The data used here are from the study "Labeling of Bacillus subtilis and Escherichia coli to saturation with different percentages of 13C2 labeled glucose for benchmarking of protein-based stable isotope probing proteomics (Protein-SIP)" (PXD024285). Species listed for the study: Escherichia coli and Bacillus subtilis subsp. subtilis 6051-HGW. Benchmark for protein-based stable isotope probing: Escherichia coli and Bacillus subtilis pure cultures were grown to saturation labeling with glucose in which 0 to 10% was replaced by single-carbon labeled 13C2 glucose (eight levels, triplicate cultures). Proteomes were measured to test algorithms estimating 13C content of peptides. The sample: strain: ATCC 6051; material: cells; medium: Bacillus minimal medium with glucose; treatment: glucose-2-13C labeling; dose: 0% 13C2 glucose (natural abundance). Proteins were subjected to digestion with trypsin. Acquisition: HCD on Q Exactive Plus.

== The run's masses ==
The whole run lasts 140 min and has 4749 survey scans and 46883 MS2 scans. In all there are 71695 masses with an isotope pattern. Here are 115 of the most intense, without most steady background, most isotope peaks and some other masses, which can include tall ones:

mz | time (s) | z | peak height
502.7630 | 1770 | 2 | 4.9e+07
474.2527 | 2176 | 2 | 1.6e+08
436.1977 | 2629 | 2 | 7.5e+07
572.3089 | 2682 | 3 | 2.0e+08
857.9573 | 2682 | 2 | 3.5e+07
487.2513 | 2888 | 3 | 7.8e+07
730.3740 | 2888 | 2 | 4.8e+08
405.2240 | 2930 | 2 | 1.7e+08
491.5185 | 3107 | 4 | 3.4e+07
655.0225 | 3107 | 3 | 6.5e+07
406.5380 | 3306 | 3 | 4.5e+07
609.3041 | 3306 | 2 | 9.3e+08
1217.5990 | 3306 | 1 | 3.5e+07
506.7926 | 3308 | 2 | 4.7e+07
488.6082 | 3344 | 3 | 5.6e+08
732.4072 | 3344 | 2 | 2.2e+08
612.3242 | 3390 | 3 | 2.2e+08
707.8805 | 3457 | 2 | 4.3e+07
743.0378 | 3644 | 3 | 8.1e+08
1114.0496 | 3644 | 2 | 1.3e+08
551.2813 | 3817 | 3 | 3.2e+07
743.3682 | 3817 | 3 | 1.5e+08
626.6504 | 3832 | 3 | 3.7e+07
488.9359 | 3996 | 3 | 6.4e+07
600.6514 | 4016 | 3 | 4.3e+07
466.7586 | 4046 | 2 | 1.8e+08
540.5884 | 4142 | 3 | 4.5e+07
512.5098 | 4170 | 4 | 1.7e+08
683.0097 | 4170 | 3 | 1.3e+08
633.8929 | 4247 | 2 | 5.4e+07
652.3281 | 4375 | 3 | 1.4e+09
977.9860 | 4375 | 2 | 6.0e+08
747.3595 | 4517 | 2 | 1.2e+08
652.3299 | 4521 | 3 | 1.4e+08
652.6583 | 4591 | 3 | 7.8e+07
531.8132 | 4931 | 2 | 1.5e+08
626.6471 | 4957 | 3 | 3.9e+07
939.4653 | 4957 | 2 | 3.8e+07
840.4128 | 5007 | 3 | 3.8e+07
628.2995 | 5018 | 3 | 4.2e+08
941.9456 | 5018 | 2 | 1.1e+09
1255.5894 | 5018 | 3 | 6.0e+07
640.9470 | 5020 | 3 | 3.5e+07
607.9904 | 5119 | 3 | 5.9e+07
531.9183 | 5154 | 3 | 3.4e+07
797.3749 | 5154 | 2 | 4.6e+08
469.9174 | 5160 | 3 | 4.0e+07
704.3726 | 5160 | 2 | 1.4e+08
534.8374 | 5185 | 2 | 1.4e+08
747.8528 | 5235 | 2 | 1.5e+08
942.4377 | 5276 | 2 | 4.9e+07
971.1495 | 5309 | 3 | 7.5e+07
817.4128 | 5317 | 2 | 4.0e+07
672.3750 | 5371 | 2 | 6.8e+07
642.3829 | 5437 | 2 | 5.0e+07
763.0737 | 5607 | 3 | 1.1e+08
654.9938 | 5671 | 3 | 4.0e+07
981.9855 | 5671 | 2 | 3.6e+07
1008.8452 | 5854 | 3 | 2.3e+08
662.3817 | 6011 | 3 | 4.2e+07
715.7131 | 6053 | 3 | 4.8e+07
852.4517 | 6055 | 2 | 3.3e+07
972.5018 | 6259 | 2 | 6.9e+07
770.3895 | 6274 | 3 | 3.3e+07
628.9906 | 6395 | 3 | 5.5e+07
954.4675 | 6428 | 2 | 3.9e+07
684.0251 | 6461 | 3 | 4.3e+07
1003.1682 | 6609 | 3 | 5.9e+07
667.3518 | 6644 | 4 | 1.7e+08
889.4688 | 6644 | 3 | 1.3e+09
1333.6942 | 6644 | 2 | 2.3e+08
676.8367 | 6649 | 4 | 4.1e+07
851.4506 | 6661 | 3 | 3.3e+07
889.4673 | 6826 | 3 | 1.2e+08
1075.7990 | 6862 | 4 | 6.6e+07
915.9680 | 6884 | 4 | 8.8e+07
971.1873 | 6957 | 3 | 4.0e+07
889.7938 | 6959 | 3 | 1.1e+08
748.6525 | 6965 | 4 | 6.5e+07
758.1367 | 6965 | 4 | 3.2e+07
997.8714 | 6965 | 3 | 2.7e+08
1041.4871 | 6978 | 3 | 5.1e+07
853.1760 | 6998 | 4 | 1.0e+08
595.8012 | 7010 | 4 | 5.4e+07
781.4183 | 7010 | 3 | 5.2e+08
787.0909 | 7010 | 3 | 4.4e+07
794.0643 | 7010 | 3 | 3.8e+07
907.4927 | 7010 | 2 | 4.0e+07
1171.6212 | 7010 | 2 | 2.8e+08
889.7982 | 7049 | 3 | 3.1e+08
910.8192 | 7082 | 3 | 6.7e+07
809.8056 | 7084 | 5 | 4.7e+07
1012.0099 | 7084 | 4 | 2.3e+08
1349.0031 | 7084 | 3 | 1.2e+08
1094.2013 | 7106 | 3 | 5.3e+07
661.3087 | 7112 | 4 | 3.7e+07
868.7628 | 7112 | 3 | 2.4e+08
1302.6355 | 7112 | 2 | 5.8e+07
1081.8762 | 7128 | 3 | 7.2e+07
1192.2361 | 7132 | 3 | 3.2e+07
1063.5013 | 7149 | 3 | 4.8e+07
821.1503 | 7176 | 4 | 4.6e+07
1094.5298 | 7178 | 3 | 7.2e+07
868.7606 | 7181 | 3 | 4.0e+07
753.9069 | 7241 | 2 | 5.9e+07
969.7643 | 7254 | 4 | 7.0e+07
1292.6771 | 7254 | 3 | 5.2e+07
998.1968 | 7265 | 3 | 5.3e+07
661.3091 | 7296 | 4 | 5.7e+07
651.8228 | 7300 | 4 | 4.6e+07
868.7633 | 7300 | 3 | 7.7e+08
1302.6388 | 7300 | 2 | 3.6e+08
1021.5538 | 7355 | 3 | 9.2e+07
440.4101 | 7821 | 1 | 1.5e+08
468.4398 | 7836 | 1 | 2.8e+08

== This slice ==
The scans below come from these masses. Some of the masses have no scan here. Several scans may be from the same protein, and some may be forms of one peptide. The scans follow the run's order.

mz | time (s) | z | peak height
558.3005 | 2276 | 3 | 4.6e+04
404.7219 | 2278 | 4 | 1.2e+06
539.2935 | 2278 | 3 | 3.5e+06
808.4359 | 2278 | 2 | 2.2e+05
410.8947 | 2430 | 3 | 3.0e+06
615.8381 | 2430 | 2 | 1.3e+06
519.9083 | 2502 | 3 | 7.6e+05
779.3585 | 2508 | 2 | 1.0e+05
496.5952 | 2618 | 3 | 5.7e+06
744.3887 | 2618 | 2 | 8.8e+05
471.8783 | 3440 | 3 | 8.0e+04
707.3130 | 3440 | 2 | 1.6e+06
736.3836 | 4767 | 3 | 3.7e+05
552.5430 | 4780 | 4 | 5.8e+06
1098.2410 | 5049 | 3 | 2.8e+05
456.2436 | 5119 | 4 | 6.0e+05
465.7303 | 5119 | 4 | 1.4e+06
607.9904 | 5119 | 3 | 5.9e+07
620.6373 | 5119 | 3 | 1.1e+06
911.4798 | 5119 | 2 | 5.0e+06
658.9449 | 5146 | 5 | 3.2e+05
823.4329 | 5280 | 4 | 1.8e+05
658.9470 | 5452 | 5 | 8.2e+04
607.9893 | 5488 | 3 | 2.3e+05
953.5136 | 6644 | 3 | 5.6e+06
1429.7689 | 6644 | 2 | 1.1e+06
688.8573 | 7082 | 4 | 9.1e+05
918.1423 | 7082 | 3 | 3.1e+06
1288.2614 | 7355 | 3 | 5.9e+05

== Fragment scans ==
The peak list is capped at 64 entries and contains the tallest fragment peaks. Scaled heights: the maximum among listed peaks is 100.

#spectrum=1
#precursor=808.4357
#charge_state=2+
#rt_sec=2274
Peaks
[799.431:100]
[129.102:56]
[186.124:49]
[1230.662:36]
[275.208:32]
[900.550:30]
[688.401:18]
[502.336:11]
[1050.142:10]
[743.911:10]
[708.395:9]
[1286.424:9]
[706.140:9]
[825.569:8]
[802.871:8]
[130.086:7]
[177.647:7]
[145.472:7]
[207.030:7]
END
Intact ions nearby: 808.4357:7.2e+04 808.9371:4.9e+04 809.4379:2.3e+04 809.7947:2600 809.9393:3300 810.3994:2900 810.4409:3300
Peak identities: {"275.21": "y2", "502.34": "y4", "688.40": "y6", "900.55": "y8", "1230.66": "y11", "708.40": "y13 2+", "743.91": "y14 2+", "129.10": "y1-H2O", "130.09": "y1-NH3", "799.43": "p-H2O 2+", "186.12": "int(GK)"}
Possible peptides:
1. EAGKTNDLVADQVKK, high, 99%

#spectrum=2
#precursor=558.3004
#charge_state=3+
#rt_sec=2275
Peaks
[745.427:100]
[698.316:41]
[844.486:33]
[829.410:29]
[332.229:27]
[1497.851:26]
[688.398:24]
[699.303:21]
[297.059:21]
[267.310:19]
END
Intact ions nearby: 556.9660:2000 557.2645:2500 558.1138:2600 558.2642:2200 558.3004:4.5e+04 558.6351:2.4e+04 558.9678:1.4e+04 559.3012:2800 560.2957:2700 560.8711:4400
Peak identities: {"332.23": "y2", "745.43": "y6", "844.49": "y7", "829.41": "b8", "698.32": "b7-H2O", "699.30": "b7-NH3"}
Possible peptides:
1. EAGKTNDLVADQVK(cam)K, very low, 35%

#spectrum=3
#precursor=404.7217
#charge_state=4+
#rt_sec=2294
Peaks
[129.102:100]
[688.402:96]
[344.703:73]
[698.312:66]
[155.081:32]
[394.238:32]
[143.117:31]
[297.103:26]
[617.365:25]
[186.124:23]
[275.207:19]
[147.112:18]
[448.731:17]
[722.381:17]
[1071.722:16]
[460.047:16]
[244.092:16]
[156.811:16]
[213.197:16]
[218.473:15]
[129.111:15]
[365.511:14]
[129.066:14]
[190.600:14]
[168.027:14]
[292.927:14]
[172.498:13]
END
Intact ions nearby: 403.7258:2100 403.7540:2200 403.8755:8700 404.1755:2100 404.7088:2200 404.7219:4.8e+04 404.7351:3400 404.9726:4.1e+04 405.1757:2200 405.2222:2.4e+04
Peak identities: {"147.11": "y1", "275.21": "y2", "617.37": "y5", "688.40": "y6", "344.70": "y6 2+", "394.24": "y7 2+", "129.10": "y1-H2O", "698.31": "b7-H2O", "129.07": "int(AG)", "186.12": "int(GK)", "244.09": "int(DQ)"}
Possible peptides:
1. EAGKTNDLVADQVKK, fairly high, 90%

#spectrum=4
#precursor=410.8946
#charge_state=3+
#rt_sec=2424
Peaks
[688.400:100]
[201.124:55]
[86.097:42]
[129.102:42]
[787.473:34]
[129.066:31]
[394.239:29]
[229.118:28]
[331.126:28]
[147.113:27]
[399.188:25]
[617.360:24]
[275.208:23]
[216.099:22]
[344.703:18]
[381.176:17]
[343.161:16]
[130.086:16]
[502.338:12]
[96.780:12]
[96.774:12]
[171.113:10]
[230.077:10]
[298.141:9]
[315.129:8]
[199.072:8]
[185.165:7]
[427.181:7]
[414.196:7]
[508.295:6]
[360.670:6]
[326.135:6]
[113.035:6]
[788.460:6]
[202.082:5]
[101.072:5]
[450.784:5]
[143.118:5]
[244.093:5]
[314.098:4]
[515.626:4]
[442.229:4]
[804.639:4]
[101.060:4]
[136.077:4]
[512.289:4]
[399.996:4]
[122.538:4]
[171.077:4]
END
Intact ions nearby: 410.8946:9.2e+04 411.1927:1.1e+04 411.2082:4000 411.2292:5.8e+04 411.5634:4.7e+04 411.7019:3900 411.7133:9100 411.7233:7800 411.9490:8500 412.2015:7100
Compared with scan 1, the neutral mass is about 385.19 Da lighter. The peaks in common include that scan's y2, y4 and y6.
Peak identities: {"147.11": "y1", "275.21": "y2", "502.34": "y4", "617.36": "y5", "688.40": "y6", "344.70": "y6 2+", "787.47": "y7", "394.24": "y7 2+", "450.78": "y8 2+", "508.30": "y9 2+", "216.10": "b2", "331.13": "b3", "129.10": "y1-H2O", "130.09": "y1-NH3", "199.07": "b2-NH3", "314.10": "b3-NH3", "427.18": "b4-NH3", "143.12": "int(VA-CO)", "171.11": "int(VA)", "201.12": "int(DL-CO)", "202.08": "int(ND-CO)", "229.12": "int(DL)", "230.08": "int(ND)", "244.09": "int(DQ)", "315.13": "int(ADQ)", "343.16": "int(NDL)", "414.20": "int(VADQ)", "442.23": "int(NDLV)", "86.10": "imm(L/I)", "101.07": "imm(Q)"}
Possible peptides:
1. TNDLVADQVKK, high, 99%

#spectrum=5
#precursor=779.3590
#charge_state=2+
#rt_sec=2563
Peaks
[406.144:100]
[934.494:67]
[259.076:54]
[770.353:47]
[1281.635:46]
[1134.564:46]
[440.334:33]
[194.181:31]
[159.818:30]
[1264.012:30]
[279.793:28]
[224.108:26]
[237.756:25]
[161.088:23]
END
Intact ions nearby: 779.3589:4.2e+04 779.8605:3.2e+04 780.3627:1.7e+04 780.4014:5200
Peak identities: {"934.49": "y8", "1134.56": "y10", "1281.64": "y11", "259.08": "b2-H2O", "406.14": "b3-H2O", "770.35": "p-H2O 2+"}
Possible peptides:
1. EM(ox)FAETDETVNKK, fairly high, 90%

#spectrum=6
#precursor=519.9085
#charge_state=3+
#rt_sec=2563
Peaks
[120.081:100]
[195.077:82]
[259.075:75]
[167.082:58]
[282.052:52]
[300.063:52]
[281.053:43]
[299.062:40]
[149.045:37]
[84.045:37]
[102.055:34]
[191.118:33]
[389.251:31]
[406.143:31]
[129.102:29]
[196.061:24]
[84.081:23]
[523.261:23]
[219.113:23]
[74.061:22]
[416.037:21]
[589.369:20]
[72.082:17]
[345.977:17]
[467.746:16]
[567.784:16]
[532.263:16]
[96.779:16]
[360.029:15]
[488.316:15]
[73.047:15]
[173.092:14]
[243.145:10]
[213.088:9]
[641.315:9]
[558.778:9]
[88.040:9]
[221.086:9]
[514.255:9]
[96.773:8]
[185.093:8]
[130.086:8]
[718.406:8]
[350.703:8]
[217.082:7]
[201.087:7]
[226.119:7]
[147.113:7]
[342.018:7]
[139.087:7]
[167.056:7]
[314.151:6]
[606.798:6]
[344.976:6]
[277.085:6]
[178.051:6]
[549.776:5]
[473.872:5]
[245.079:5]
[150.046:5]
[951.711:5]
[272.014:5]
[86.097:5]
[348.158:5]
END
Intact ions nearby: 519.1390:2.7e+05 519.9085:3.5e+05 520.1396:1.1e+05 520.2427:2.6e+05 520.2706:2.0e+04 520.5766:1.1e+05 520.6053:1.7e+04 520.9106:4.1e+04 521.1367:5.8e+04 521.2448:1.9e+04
Peak identities: {"147.11": "y1", "74.06": "y1 2+", "389.25": "y3", "488.32": "y4", "589.37": "y5", "718.41": "y6", "467.75": "y8 2+", "532.26": "y9 2+", "567.78": "y10 2+", "641.32": "y11 2+", "277.09": "b2", "129.10": "y1-H2O", "130.09": "y1-NH3", "350.70": "y6-H2O 2+", "523.26": "y9-H2O 2+", "558.78": "y10-H2O 2+", "213.09": "b2-CH4SO", "259.08": "b2-H2O", "406.14": "b3-H2O", "102.06": "a1", "348.16": "int(FAE)", "72.08": "imm(V)", "84.05": "imm(E-H2O)", "84.08": "imm(K-NH3)", "88.04": "imm(D)", "120.08": "imm(F)"}
Possible peptides:
1. EM(ox)FAETDETVNKK, high, 99%

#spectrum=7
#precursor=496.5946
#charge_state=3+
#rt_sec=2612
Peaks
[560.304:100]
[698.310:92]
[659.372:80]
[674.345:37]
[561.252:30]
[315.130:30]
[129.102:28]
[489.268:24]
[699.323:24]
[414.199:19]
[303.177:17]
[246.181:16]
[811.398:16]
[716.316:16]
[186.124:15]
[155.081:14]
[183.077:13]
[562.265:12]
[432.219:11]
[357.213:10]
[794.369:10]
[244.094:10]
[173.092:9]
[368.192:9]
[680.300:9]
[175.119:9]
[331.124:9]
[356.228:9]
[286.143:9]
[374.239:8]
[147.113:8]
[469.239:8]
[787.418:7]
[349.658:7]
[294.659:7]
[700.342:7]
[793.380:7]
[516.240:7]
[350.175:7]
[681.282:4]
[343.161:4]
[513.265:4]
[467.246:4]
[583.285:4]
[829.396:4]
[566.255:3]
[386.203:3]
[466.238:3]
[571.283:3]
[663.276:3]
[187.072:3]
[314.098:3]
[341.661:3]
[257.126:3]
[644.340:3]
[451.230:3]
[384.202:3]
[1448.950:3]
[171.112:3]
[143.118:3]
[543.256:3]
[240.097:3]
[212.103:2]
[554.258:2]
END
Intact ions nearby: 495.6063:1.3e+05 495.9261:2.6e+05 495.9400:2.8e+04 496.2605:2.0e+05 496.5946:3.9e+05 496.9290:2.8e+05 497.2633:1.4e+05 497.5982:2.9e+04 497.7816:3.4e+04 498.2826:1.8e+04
Against scan 1, this peptide measures about 128.09 Da lighter. Shifted by that mass, divided by the ion's charge: that scan's y2 to 147.11 (y1 here), y4 to 374.24 (y3 here), y6 to 560.30 (y5 here), y13 2+ to 644.34 (y12 2+ here).
Peak identities: {"147.11": "y1", "246.18": "y2", "374.24": "y3", "489.27": "y4", "560.30": "y5", "659.37": "y6", "644.34": "y12 2+", "386.20": "b4", "716.32": "b7", "829.40": "b8", "129.10": "y1-H2O", "356.23": "y3-H2O", "357.21": "y3-NH3", "183.08": "b2-H2O", "240.10": "b3-H2O", "368.19": "b4-H2O", "469.24": "b5-H2O", "583.29": "b6-H2O", "698.31": "b7-H2O", "349.66": "b7-H2O 2+", "811.40": "b8-H2O", "173.09": "a2", "143.12": "int(VA-CO)", "171.11": "int(VA)", "186.12": "int(GK)", "187.07": "int(AD)", "244.09": "int(DQ)", "315.13": "int(ADQ)", "331.12": "int(TND)", "343.16": "int(NDL)", "414.20": "int(VADQ)"}
Possible peptides:
1. EAGKTNDLVADQVK, high, 99%

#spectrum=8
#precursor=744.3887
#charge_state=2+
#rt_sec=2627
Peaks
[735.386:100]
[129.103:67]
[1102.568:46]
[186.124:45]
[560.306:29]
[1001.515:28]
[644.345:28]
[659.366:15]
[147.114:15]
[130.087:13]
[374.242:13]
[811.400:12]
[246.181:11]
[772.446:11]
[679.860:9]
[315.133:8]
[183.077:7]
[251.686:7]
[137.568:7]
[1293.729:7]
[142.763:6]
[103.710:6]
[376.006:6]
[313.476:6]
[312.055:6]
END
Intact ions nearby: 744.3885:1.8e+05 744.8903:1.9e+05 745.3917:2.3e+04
Same neutral mass as scan 7, at another charge and at about the same time. Shared peaks include that scan's y1, y2, y3, y5, y6 and y12 2+.
Peak identities: {"147.11": "y1", "246.18": "y2", "374.24": "y3", "560.31": "y5", "659.37": "y6", "772.45": "y7", "1001.52": "y9", "1102.57": "y10", "644.35": "y12 2+", "679.86": "y13 2+", "129.10": "y1-H2O", "130.09": "y1-NH3", "183.08": "b2-H2O", "811.40": "b8-H2O", "735.39": "p-H2O 2+", "186.12": "int(GK)"}
Possible peptides:
1. EAGKTNDLVADQVK, high, 99%

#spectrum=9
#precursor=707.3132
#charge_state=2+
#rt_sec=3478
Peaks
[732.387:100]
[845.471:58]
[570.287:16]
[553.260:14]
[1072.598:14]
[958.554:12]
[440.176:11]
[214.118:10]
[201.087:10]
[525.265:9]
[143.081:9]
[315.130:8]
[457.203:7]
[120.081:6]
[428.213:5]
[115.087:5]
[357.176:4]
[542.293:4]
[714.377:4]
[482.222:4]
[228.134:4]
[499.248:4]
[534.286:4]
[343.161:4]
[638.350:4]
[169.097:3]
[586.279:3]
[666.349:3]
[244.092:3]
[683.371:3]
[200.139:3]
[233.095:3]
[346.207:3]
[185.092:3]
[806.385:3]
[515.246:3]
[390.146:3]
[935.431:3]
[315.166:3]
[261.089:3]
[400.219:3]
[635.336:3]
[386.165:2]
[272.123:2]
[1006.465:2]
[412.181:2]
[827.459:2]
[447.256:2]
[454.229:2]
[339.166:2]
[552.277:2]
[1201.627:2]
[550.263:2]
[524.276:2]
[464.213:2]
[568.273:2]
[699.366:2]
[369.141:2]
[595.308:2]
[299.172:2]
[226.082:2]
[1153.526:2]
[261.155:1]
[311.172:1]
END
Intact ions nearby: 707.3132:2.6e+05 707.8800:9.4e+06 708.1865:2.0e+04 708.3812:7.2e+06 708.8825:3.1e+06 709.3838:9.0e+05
Peak identities: {"261.16": "y2", "806.39": "y7", "935.43": "y8", "1006.47": "y9", "1153.53": "y10", "261.09": "b2", "568.27": "y10-H2O 2+", "390.15": "b3-H2O", "233.10": "a2", "120.08": "imm(F)"}
Possible peptides:
1. EMFAETDETVNK, fairly high, 90%
Looks chimeric with: AAAENIIPTSTGAAK (2+, m/z 707.88): b2 143.08, b3 214.12, b4 343.16, y4 346.21, y5 447.26, b5 457.20, y6 534.29, b6 570.29, y7 635.34, b7 683.37, y8 732.39, y9 845.47, y10 958.55, y11 1072.60

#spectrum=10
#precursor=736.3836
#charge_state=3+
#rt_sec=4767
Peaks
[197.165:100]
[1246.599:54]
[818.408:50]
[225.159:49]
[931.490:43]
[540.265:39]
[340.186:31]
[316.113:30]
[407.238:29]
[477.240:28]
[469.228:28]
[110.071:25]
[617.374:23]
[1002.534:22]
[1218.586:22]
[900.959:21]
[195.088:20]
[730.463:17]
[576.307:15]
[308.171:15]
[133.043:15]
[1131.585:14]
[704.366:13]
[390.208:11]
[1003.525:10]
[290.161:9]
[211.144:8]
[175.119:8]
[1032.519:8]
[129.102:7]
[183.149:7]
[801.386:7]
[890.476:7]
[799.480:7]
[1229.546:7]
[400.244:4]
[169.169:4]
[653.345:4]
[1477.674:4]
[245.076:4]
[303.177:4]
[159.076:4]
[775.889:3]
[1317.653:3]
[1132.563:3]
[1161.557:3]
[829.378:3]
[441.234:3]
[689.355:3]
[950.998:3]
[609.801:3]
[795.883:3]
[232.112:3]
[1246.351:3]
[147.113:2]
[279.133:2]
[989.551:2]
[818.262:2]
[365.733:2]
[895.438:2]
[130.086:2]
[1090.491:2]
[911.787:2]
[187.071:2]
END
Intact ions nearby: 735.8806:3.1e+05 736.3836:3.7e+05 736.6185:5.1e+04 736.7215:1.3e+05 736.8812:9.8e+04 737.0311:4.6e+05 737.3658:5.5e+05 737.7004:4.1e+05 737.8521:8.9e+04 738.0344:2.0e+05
Peak identities: {"147.11": "y1", "689.36": "y6", "818.41": "y7", "931.49": "y8", "1032.52": "y9", "1161.56": "y10", "1218.59": "y11", "609.80": "y11 2+", "1317.65": "y12", "1477.67": "y13", "795.88": "y14 2+", "900.96": "y16 2+", "195.09": "b2", "308.17": "b3", "407.24": "b4", "617.37": "b6", "730.46": "b7", "365.73": "b7 2+", "890.48": "b8", "989.55": "b9", "1002.53": "b18 2+", "129.10": "y1-H2O", "130.09": "y1-NH3", "801.39": "y7-NH3", "290.16": "b3-H2O", "110.07": "imm(H)", "133.04": "imm(C(cam))"}
Possible peptides:
1. HGIVPIIC(cam)VGETLEEREAGK, fairly high, 90%

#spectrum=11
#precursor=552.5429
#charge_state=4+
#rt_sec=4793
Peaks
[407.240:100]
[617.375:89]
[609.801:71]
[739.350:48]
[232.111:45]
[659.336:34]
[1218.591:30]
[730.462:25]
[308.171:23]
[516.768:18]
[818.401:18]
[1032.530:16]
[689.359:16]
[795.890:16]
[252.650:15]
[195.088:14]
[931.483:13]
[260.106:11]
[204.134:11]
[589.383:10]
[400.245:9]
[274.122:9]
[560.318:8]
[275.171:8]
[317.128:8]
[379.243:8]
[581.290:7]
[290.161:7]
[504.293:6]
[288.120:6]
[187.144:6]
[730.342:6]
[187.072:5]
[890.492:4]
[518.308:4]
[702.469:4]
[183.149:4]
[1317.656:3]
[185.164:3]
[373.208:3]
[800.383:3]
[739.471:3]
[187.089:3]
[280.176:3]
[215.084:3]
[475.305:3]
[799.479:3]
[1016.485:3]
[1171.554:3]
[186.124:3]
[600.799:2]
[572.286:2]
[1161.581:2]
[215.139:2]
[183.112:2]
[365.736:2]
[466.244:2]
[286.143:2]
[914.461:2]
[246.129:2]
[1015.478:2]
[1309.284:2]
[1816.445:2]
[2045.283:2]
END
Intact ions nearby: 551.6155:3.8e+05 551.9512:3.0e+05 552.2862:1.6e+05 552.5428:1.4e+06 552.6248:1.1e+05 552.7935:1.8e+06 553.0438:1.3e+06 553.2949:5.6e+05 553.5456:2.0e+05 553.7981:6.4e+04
Same neutral mass as scan 10, at another charge and at about the same time. The peaks in common include scan 10's y7, y8, y9, y10, y11, y11 2+, y12 and y14 2+.
Peak identities: {"204.13": "y2", "275.17": "y3", "560.32": "y5", "689.36": "y6", "818.40": "y7", "931.48": "y8", "466.24": "y8 2+", "1032.53": "y9", "516.77": "y9 2+", "1161.58": "y10", "581.29": "y10 2+", "1218.59": "y11", "609.80": "y11 2+", "1317.66": "y12", "659.34": "y12 2+", "739.35": "y13 2+", "795.89": "y14 2+", "195.09": "b2", "308.17": "b3", "407.24": "b4", "504.29": "b5", "252.65": "b5 2+", "617.38": "b6", "730.46": "b7", "365.74": "b7 2+", "890.49": "b8", "186.12": "y2-H2O", "800.38": "y7-H2O", "914.46": "y8-NH3", "572.29": "y10-H2O 2+", "600.80": "y11-H2O 2+", "730.34": "y13-H2O 2+", "290.16": "b3-H2O", "280.18": "a3", "379.24": "a4", "589.38": "a6", "702.47": "a7", "187.07": "int(GE)", "187.14": "int(TL-CO)", "215.14": "int(TL)", "232.11": "int(C(cam)V-CO)", "246.13": "int(IC(cam)-CO)", "260.11": "int(C(cam)V)", "274.12": "int(IC(cam))", "288.12": "int(GET)", "317.13": "int(C(cam)VG)"}
Possible peptides:
1. HGIVPIIC(cam)VGETLEEREAGK, high, 99%

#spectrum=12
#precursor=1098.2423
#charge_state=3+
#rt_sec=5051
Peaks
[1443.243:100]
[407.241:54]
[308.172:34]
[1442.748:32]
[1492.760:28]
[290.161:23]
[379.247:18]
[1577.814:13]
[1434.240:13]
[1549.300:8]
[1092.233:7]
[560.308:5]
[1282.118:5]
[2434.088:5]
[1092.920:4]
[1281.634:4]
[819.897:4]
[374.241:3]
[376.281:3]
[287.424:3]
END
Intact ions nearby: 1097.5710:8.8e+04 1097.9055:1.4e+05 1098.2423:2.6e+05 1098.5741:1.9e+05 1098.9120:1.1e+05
Peak identities: {"374.24": "y3", "560.31": "y5", "1442.75": "y26 2+", "308.17": "b3", "407.24": "b4", "1434.24": "y26-NH3 2+", "290.16": "b3-H2O", "379.25": "a4", "1443.24": "y26 2+ isotope"}
Possible peptides:
1. HGIVPIIC(cam)VGETLEEREAGKTNDLVADQVK at M+2, low, 40%
2. HGIVPIIC(cam)VGETLEEREAGKTN(deam)DLVADQVK at M+1, very low, 20%
A deamidated peptide is hard to tell from a heavier isotope of the unmodified one.

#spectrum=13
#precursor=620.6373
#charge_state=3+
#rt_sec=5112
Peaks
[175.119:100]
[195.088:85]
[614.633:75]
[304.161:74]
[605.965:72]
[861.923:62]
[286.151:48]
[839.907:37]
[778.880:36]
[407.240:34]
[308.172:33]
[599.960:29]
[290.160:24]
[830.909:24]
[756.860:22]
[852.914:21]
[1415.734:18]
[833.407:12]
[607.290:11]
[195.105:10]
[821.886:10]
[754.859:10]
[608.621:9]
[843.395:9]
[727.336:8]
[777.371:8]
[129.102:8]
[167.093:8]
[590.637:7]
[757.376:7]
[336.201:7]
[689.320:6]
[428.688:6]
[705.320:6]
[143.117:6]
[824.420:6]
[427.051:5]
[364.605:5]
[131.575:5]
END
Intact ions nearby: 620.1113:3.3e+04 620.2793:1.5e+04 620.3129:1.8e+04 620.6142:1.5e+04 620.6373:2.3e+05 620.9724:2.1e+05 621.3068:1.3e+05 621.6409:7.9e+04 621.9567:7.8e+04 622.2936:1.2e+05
Peak identities: {"175.12": "y1", "304.16": "y2", "727.34": "y12 2+", "833.41": "y14 2+", "861.92": "y15 2+", "195.09": "b2", "308.17": "b3", "407.24": "b4", "607.29": "b11 2+", "778.88": "b14 2+", "843.40": "b15 2+", "286.15": "y2-H2O", "852.91": "y15-H2O 2+", "290.16": "b3-H2O", "167.09": "a2", "614.63": "p-H2O 3+"}
Possible peptides:
1. HGIVPIIC(cam)VGETLEER + a calcium ion in place of two protons (+37.947 Da) (site open), low, 40%

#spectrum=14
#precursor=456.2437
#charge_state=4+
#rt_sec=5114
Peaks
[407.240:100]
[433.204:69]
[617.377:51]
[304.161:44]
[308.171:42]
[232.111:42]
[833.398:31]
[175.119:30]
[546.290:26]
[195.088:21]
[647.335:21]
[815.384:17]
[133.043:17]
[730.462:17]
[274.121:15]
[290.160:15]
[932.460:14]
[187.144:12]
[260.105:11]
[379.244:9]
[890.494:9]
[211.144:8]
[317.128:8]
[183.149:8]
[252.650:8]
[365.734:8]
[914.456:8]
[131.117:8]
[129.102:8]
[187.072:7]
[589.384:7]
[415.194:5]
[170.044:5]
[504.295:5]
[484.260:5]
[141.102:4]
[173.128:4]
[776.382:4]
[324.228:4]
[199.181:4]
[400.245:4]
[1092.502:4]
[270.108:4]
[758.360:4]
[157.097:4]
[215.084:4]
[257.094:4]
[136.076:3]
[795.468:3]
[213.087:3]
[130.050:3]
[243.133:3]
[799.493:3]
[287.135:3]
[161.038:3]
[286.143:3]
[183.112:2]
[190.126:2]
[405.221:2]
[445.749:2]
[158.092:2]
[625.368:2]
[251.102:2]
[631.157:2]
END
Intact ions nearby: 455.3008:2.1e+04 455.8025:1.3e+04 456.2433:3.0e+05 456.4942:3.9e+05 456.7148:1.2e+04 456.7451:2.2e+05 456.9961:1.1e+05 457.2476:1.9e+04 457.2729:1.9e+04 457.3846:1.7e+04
Relative to scan 10, this peptide measures about 385.18 Da lighter. Shared peaks include scan 10's b2, b3, b4, b6, b7, b7 2+ and b8. Moved by the same mass: scan 10's y9 to 647.34 (y5 here), y10 to 776.38 (y6 here), y11 to 833.40 (y7 here), y12 to 932.46 (y8 here), y13 to 1092.50 (y9 here).
Peak identities: {"175.12": "y1", "304.16": "y2", "433.20": "y3", "546.29": "y4", "647.34": "y5", "776.38": "y6", "833.40": "y7", "932.46": "y8", "1092.50": "y9", "195.09": "b2", "308.17": "b3", "407.24": "b4", "504.30": "b5", "252.65": "b5 2+", "617.38": "b6", "730.46": "b7", "365.73": "b7 2+", "890.49": "b8", "445.75": "b8 2+", "158.09": "y1-NH3", "287.14": "y2-NH3", "415.19": "y3-H2O", "758.36": "y6-H2O", "815.38": "y7-H2O", "914.46": "y8-H2O", "290.16": "b3-H2O", "379.24": "a4", "589.38": "a6", "129.10": "int(VG-CO)", "157.10": "int(VG)", "183.15": "int(PI-CO)", "187.07": "int(GE)", "211.14": "int(PI)", "232.11": "int(C(cam)V-CO)", "243.13": "int(LE)", "260.11": "int(C(cam)V)", "274.12": "int(IC(cam))", "317.13": "int(C(cam)VG)", "324.23": "int(PII)", "484.26": "int(PIIC(cam))", "133.04": "imm(C(cam))"}
Possible peptides:
1. HGIVPIIC(cam)VGETLEER, high, 99%

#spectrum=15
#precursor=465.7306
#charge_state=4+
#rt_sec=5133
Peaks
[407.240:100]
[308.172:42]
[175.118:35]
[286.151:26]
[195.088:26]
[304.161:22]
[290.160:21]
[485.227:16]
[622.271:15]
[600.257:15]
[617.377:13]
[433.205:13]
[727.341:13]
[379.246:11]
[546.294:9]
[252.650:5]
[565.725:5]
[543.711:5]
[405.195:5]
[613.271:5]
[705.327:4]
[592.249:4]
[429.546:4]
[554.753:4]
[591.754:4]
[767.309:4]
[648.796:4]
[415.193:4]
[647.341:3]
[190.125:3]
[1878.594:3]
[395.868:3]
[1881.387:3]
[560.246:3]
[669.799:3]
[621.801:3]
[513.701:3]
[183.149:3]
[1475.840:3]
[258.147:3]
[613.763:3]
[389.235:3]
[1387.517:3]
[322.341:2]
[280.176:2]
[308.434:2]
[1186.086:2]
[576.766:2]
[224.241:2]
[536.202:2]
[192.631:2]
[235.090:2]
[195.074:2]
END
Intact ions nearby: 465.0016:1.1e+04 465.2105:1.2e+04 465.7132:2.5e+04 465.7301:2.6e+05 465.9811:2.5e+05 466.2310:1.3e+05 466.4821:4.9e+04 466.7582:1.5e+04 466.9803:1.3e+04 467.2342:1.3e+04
Relative to scan 14, this peptide measures about 37.95 Da heavier. Shared peaks include scan 14's b4, b5 2+, b6, y1, y2, y3, y4 and y5.
Peak identities: {"175.12": "y1", "304.16": "y2", "433.21": "y3", "546.29": "y4", "647.34": "y5", "565.73": "y9 2+", "622.27": "y10 2+", "727.34": "y12 2+", "195.09": "b2", "308.17": "b3", "407.24": "b4", "252.65": "b5 2+", "617.38": "b6", "286.15": "y2-H2O", "415.19": "y3-H2O", "613.27": "y10-H2O 2+", "613.76": "y10-NH3 2+", "669.80": "y11-H2O 2+", "290.16": "b3-H2O", "389.24": "b4-H2O", "280.18": "a3", "379.25": "a4"}
Possible peptides:
1. HGIVPIIC(cam)VGETLEER plus a calcium ion in place of two protons (+37.947 Da), site not determined, fairly high, 90%

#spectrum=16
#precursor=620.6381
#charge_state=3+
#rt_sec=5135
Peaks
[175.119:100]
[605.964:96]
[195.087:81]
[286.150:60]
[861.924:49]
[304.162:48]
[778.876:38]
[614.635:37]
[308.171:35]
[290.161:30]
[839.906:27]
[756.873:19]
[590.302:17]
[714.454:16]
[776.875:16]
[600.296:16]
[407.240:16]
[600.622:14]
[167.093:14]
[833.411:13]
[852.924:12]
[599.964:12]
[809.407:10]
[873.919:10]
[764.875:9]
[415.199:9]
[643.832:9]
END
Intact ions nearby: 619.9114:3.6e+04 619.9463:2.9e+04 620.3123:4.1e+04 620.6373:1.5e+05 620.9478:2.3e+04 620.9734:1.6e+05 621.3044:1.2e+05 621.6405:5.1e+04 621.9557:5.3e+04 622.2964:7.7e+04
Peak identities: {"175.12": "y1", "304.16": "y2", "776.88": "y13 2+", "833.41": "y14 2+", "861.92": "y15 2+", "195.09": "b2", "308.17": "b3", "407.24": "b4", "778.88": "b14 2+", "286.15": "y2-H2O", "852.92": "y15-H2O 2+", "290.16": "b3-H2O", "167.09": "a2", "614.64": "p-H2O 3+"}
Possible peptides:
1. HGIVPIIC(cam)VGETLEER plus a calcium ion in place of two protons (+37.947 Da), site not determined, low, 40%

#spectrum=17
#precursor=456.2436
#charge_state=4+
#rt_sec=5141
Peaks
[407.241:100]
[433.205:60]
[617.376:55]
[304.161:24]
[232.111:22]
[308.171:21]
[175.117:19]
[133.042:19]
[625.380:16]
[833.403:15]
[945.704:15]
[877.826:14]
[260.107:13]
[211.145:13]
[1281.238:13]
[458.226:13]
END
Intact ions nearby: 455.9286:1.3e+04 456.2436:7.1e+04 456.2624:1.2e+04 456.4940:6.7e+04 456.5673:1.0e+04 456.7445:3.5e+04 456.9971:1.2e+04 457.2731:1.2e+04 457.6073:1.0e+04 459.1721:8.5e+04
Same precursor as scan 14 and at about the same time. Recurring here: that scan's b3, b4, b6, y1, y2, y3 and y7.
Peak identities: {"175.12": "y1", "304.16": "y2", "433.21": "y3", "833.40": "y7", "308.17": "b3", "407.24": "b4", "617.38": "b6", "458.23": "y8-NH3 2+", "211.15": "int(PI)", "232.11": "int(C(cam)V-CO)", "260.11": "int(C(cam)V)", "133.04": "imm(C(cam))"}
Possible peptides:
1. HGIVPIIC(cam)VGETLEER, fairly high, 90%

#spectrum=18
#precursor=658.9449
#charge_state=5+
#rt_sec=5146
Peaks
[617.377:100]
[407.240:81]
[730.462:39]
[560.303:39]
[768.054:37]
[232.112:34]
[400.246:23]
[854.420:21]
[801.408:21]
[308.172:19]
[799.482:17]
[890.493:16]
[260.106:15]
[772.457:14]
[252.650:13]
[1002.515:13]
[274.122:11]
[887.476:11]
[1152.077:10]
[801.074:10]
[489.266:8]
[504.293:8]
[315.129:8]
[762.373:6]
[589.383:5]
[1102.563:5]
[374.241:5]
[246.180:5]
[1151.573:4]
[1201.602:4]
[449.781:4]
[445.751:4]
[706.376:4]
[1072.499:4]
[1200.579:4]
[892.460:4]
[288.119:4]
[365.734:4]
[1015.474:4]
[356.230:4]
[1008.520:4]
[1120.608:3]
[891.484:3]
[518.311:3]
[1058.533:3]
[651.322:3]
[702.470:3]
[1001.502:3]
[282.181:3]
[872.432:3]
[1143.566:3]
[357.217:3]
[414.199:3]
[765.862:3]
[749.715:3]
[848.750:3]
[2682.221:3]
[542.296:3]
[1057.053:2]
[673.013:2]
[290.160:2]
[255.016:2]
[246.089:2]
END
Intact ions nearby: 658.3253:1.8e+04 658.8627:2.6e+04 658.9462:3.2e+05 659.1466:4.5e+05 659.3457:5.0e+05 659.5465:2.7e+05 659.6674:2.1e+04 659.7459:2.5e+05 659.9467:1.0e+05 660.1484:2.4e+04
Relative to scan 11, this peptide measures about 1083.55 Da heavier. The peaks in common include scan 11's b3, b4, b5, b5 2+, b6, b7, b7 2+ and b8. Shifted by that mass, divided by the ion's charge: that scan's y9 2+ to 1058.53 (y19 2+ here), y11 2+ to 1151.57 (y21 2+ here).
Peak identities: {"246.18": "y2", "374.24": "y3", "489.27": "y4", "560.30": "y5", "772.46": "y7", "887.48": "y8", "1102.56": "y10", "1058.53": "y19 2+", "1151.57": "y21 2+", "768.05": "y21 3+", "801.07": "y22 3+", "854.42": "y23 3+", "308.17": "b3", "407.24": "b4", "504.29": "b5", "252.65": "b5 2+", "617.38": "b6", "730.46": "b7", "365.73": "b7 2+", "890.49": "b8", "445.75": "b8 2+", "1002.52": "b18 2+", "356.23": "y3-H2O", "357.22": "y3-NH3", "542.30": "y5-H2O", "290.16": "b3-H2O", "589.38": "a6", "702.47": "a7", "232.11": "int(C(cam)V-CO)", "260.11": "int(C(cam)V)", "274.12": "int(IC(cam))", "288.12": "int(GET)", "315.13": "int(ADQ)", "414.20": "int(VADQ)", "801.41": "y22 3+ isotope", "1152.08": "y21 2+ isotope"}
Possible peptides:
1. HGIVPIIC(cam)VGETLEEREAGKTNDLVADQVK, high, 99%

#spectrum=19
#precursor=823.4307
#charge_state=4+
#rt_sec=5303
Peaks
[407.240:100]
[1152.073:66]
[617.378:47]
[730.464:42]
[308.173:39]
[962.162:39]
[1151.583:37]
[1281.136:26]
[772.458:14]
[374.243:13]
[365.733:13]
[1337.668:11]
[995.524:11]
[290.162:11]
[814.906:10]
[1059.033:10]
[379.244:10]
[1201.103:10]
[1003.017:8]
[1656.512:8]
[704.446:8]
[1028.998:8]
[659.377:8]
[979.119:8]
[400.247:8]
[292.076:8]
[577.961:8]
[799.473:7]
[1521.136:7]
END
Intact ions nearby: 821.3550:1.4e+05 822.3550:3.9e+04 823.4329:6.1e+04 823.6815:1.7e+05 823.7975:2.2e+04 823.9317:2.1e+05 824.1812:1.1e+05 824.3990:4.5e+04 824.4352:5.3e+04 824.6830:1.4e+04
Same neutral mass as scan 18, in a different charge state, but 3 min later. Shared peaks include that scan's b3, b4, b6, b7, b7 2+, y3, y7 and y21 2+.
Peak identities: {"374.24": "y3", "659.38": "y6", "772.46": "y7", "1151.58": "y21 2+", "1201.10": "y22 2+", "1281.14": "y23 2+", "1337.67": "y24 2+", "962.16": "y26 3+", "308.17": "b3", "407.24": "b4", "617.38": "b6", "730.46": "b7", "365.73": "b7 2+", "290.16": "b3-H2O", "379.24": "a4"}
Possible peptides:
1. HGIVPIIC(cam)VGETLEEREAGKTNDLVADQVK, fairly high, 90%

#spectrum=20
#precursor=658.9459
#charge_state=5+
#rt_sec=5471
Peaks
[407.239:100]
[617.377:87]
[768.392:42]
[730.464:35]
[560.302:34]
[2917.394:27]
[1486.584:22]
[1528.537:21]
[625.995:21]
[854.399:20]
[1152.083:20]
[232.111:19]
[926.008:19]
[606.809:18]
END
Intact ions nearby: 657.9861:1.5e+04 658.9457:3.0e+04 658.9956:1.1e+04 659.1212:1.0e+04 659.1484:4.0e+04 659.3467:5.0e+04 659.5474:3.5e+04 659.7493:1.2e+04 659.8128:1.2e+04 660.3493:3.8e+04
The same neutral mass as scan 19, at another charge, but 3 min later. Recurring here: scan 19's b4, b6 and b7.
Peak identities: {"560.30": "y5", "407.24": "b4", "617.38": "b6", "730.46": "b7"}
Possible peptides:
1. HGIVPIIC(cam)VGETLEEREAGKTNDLVADQVK, low, 60%

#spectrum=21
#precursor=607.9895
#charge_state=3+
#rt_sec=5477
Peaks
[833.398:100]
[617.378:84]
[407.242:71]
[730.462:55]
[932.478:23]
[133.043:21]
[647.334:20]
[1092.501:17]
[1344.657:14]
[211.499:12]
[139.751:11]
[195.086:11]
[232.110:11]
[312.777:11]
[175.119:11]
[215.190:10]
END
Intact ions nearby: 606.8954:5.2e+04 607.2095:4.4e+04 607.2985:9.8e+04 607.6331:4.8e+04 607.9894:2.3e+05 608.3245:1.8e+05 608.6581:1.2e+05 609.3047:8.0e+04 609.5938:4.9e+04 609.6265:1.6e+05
The same neutral mass as scan 14, in a different charge state, but 6 min later. Recurring here: that scan's b4, b6, b7, y1, y5, y7, y8 and y9.
Peak identities: {"175.12": "y1", "647.33": "y5", "833.40": "y7", "932.48": "y8", "1092.50": "y9", "195.09": "b2", "407.24": "b4", "617.38": "b6", "730.46": "b7", "133.04": "imm(C(cam))"}
Possible peptides:
1. HGIVPIIC(cam)VGETLEER, high, 99%

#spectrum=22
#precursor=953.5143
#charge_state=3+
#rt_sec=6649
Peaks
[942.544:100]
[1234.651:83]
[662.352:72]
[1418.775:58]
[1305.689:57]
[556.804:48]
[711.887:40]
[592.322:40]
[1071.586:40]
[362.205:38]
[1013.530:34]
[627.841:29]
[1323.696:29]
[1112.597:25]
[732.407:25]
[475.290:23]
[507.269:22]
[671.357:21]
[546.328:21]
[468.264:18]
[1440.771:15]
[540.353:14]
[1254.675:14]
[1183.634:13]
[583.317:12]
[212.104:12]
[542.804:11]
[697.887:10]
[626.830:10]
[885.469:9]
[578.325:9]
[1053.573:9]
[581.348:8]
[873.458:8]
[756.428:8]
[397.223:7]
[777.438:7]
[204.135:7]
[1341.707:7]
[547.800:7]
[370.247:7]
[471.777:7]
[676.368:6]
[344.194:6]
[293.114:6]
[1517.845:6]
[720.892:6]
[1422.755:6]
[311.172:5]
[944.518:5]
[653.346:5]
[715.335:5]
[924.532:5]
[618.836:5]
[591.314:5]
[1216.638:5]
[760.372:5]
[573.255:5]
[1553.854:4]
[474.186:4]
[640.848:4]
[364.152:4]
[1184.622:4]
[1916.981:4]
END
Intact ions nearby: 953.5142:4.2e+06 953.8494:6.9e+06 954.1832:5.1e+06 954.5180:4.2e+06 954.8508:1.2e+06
Peak identities: {"204.14": "y2", "362.21": "y4", "475.29": "y5", "546.33": "y6", "732.41": "y7", "942.54": "y9", "471.78": "y9 2+", "1071.59": "y10", "1234.65": "y11", "1305.69": "y12", "653.35": "y12 2+", "1418.78": "y13", "1517.85": "y14", "1216.64": "y23 2+", "370.25": "b4", "540.35": "b6", "756.43": "b8", "885.47": "b9", "1013.53": "b10", "507.27": "b10 2+", "1112.60": "b11", "556.80": "b11 2+", "1183.63": "b12", "592.32": "b12 2+", "1254.68": "b13", "627.84": "b13 2+", "1341.71": "b14", "671.36": "b14 2+", "1440.77": "b15", "720.89": "b15 2+", "1553.85": "b16", "777.44": "b16 2+", "344.19": "y4-H2O", "924.53": "y9-H2O", "1053.57": "y10-H2O", "547.80": "b11-H2O 2+", "583.32": "b12-H2O 2+", "618.84": "b13-H2O 2+", "1323.70": "b14-H2O", "662.35": "b14-H2O 2+", "1422.76": "b15-H2O", "711.89": "b15-H2O 2+", "293.11": "int(YE)", "364.15": "int(AYE)", "397.22": "int(PIW)", "468.26": "int(PIWA)", "474.19": "int(SEEQ)", "581.35": "int(PIWAI)"}
Possible peptides:
1. KGLAGLSEEQVAASVIAYEPIWAIGTGK, high, 99%

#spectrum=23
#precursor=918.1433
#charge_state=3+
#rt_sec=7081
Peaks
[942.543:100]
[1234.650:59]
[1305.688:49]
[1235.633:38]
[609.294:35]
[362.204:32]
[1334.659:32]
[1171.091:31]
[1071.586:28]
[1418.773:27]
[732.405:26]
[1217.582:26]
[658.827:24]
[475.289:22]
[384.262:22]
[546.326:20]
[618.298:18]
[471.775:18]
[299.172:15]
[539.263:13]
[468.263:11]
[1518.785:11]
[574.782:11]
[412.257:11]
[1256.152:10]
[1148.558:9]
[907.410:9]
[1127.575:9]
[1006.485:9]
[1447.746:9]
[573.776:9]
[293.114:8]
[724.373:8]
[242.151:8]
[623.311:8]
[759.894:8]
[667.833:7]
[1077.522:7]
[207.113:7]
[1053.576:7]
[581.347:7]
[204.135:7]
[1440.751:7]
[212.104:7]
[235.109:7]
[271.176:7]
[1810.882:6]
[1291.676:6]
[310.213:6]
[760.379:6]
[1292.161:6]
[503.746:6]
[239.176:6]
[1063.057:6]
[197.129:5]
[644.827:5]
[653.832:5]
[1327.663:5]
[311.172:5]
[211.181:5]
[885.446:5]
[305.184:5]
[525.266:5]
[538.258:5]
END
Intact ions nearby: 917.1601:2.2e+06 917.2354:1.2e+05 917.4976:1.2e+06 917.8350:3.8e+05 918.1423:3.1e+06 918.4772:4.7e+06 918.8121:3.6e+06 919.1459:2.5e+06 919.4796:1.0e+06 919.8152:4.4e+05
Relative to scan 22, the neutral mass is about 106.11 Da lighter. Recurring here: scan 22's y6, y7, y9, y9 2+, y10, y11, y12 and y13. Shifted by that mass: scan 22's b10 to 907.41 (b9 here), b11 to 1006.49 (b10 here), b12 to 1077.52 (b11 here), b13 to 1148.56 (b12 here), b15 to 1334.66 (b14 here).
Peak identities: {"204.14": "y2", "305.18": "y3", "362.20": "y4", "475.29": "y5", "546.33": "y6", "732.41": "y7", "942.54": "y9", "471.78": "y9 2+", "1071.59": "y10", "1234.65": "y11", "1305.69": "y12", "1418.77": "y13", "1127.58": "y21 2+", "1171.09": "y22 2+", "1256.15": "y24 2+", "242.15": "b3", "299.17": "b4", "412.26": "b5", "907.41": "b9", "1006.49": "b10", "1077.52": "b11", "1148.56": "b12", "1334.66": "b14", "1447.75": "b15", "1518.79": "b16", "1810.88": "b18", "1053.58": "y10-H2O", "1217.58": "b13-H2O", "271.18": "a4", "384.26": "a5", "207.11": "int(AY-CO)", "235.11": "int(AY)", "293.11": "int(YE)", "468.26": "int(PIWA)", "581.35": "int(PIWAI)"}
Possible peptides:
1. GLAGLSEEQVAASVIAYEPIWAIGTGK plus a sodium ion in place of a proton (+21.982 Da), site not determined, fairly high, 90%

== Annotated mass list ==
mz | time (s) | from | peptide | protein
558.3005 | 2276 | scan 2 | EAGKTNDLVADQVK(cam)K (only a guess) | tpiA, if the peptide is right
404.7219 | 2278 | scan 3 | EAGKTNDLVADQVKK | tpiA
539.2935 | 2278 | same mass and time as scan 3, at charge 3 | EAGKTNDLVADQVKK | tpiA
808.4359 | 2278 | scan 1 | EAGKTNDLVADQVKK | tpiA
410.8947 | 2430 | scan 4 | TNDLVADQVKK | tpiA
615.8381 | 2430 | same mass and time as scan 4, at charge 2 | TNDLVADQVKK | tpiA
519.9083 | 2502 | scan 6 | EM(ox)FAETDETVNKK | tpiA
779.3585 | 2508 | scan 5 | EM(ox)FAETDETVNKK | tpiA
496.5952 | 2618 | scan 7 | EAGKTNDLVADQVK | tpiA
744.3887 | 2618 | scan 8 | EAGKTNDLVADQVK | tpiA
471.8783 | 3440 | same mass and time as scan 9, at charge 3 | EMFAETDETVNK | tpiA
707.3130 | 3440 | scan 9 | EMFAETDETVNK | tpiA
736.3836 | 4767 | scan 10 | HGIVPIIC(cam)VGETLEEREAGK | tpiA
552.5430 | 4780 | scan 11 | HGIVPIIC(cam)VGETLEEREAGK | tpiA
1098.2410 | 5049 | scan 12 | HGIVPIIC(cam)VGETLEEREAGKTNDLVADQVK at M+2 (only a guess) | tpiA, if the peptide is right
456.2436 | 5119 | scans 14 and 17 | HGIVPIIC(cam)VGETLEER | tpiA
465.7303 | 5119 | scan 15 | HGIVPIIC(cam)VGETLEER with a calcium ion in place of two protons (+37.947 Da); the site is not settled | tpiA
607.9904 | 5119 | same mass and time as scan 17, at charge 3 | HGIVPIIC(cam)VGETLEER | tpiA
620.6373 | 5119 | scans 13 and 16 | HGIVPIIC(cam)VGETLEER and a calcium ion in place of two protons (+37.947 Da), position not fixed by the fragments (only a guess) | tpiA, if the peptide is right
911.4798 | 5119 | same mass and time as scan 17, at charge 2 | HGIVPIIC(cam)VGETLEER | tpiA
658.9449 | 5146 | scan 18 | HGIVPIIC(cam)VGETLEEREAGKTNDLVADQVK | tpiA
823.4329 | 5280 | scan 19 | HGIVPIIC(cam)VGETLEEREAGKTNDLVADQVK | tpiA
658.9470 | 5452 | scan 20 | HGIVPIIC(cam)VGETLEEREAGKTNDLVADQVK (uncertain) | tpiA, if the peptide is right
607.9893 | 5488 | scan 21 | HGIVPIIC(cam)VGETLEER | tpiA
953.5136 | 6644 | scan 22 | KGLAGLSEEQVAASVIAYEPIWAIGTGK | tpiA
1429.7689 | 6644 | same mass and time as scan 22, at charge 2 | KGLAGLSEEQVAASVIAYEPIWAIGTGK | tpiA
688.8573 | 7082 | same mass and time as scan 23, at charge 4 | GLAGLSEEQVAASVIAYEPIWAIGTGK and a sodium ion in place of a proton (+21.982 Da), position not fixed by the fragments | tpiA
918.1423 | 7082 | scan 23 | GLAGLSEEQVAASVIAYEPIWAIGTGK + a sodium ion in place of a proton (+21.982 Da) (site open) | tpiA
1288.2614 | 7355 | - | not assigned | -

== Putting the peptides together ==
- Scans 1, 3, 4, 5, 6, 7, 8, 9, 10, 11, 14, 15, 17, 18, 19, 21, 22 and 23: 10 peptides of Triosephosphate isomerase (tpiA, P27876). These scans cover residues 100-112 and 119-176 of its 253 residues. Scans 2, 12, 13, 16 and 20 may belong here too.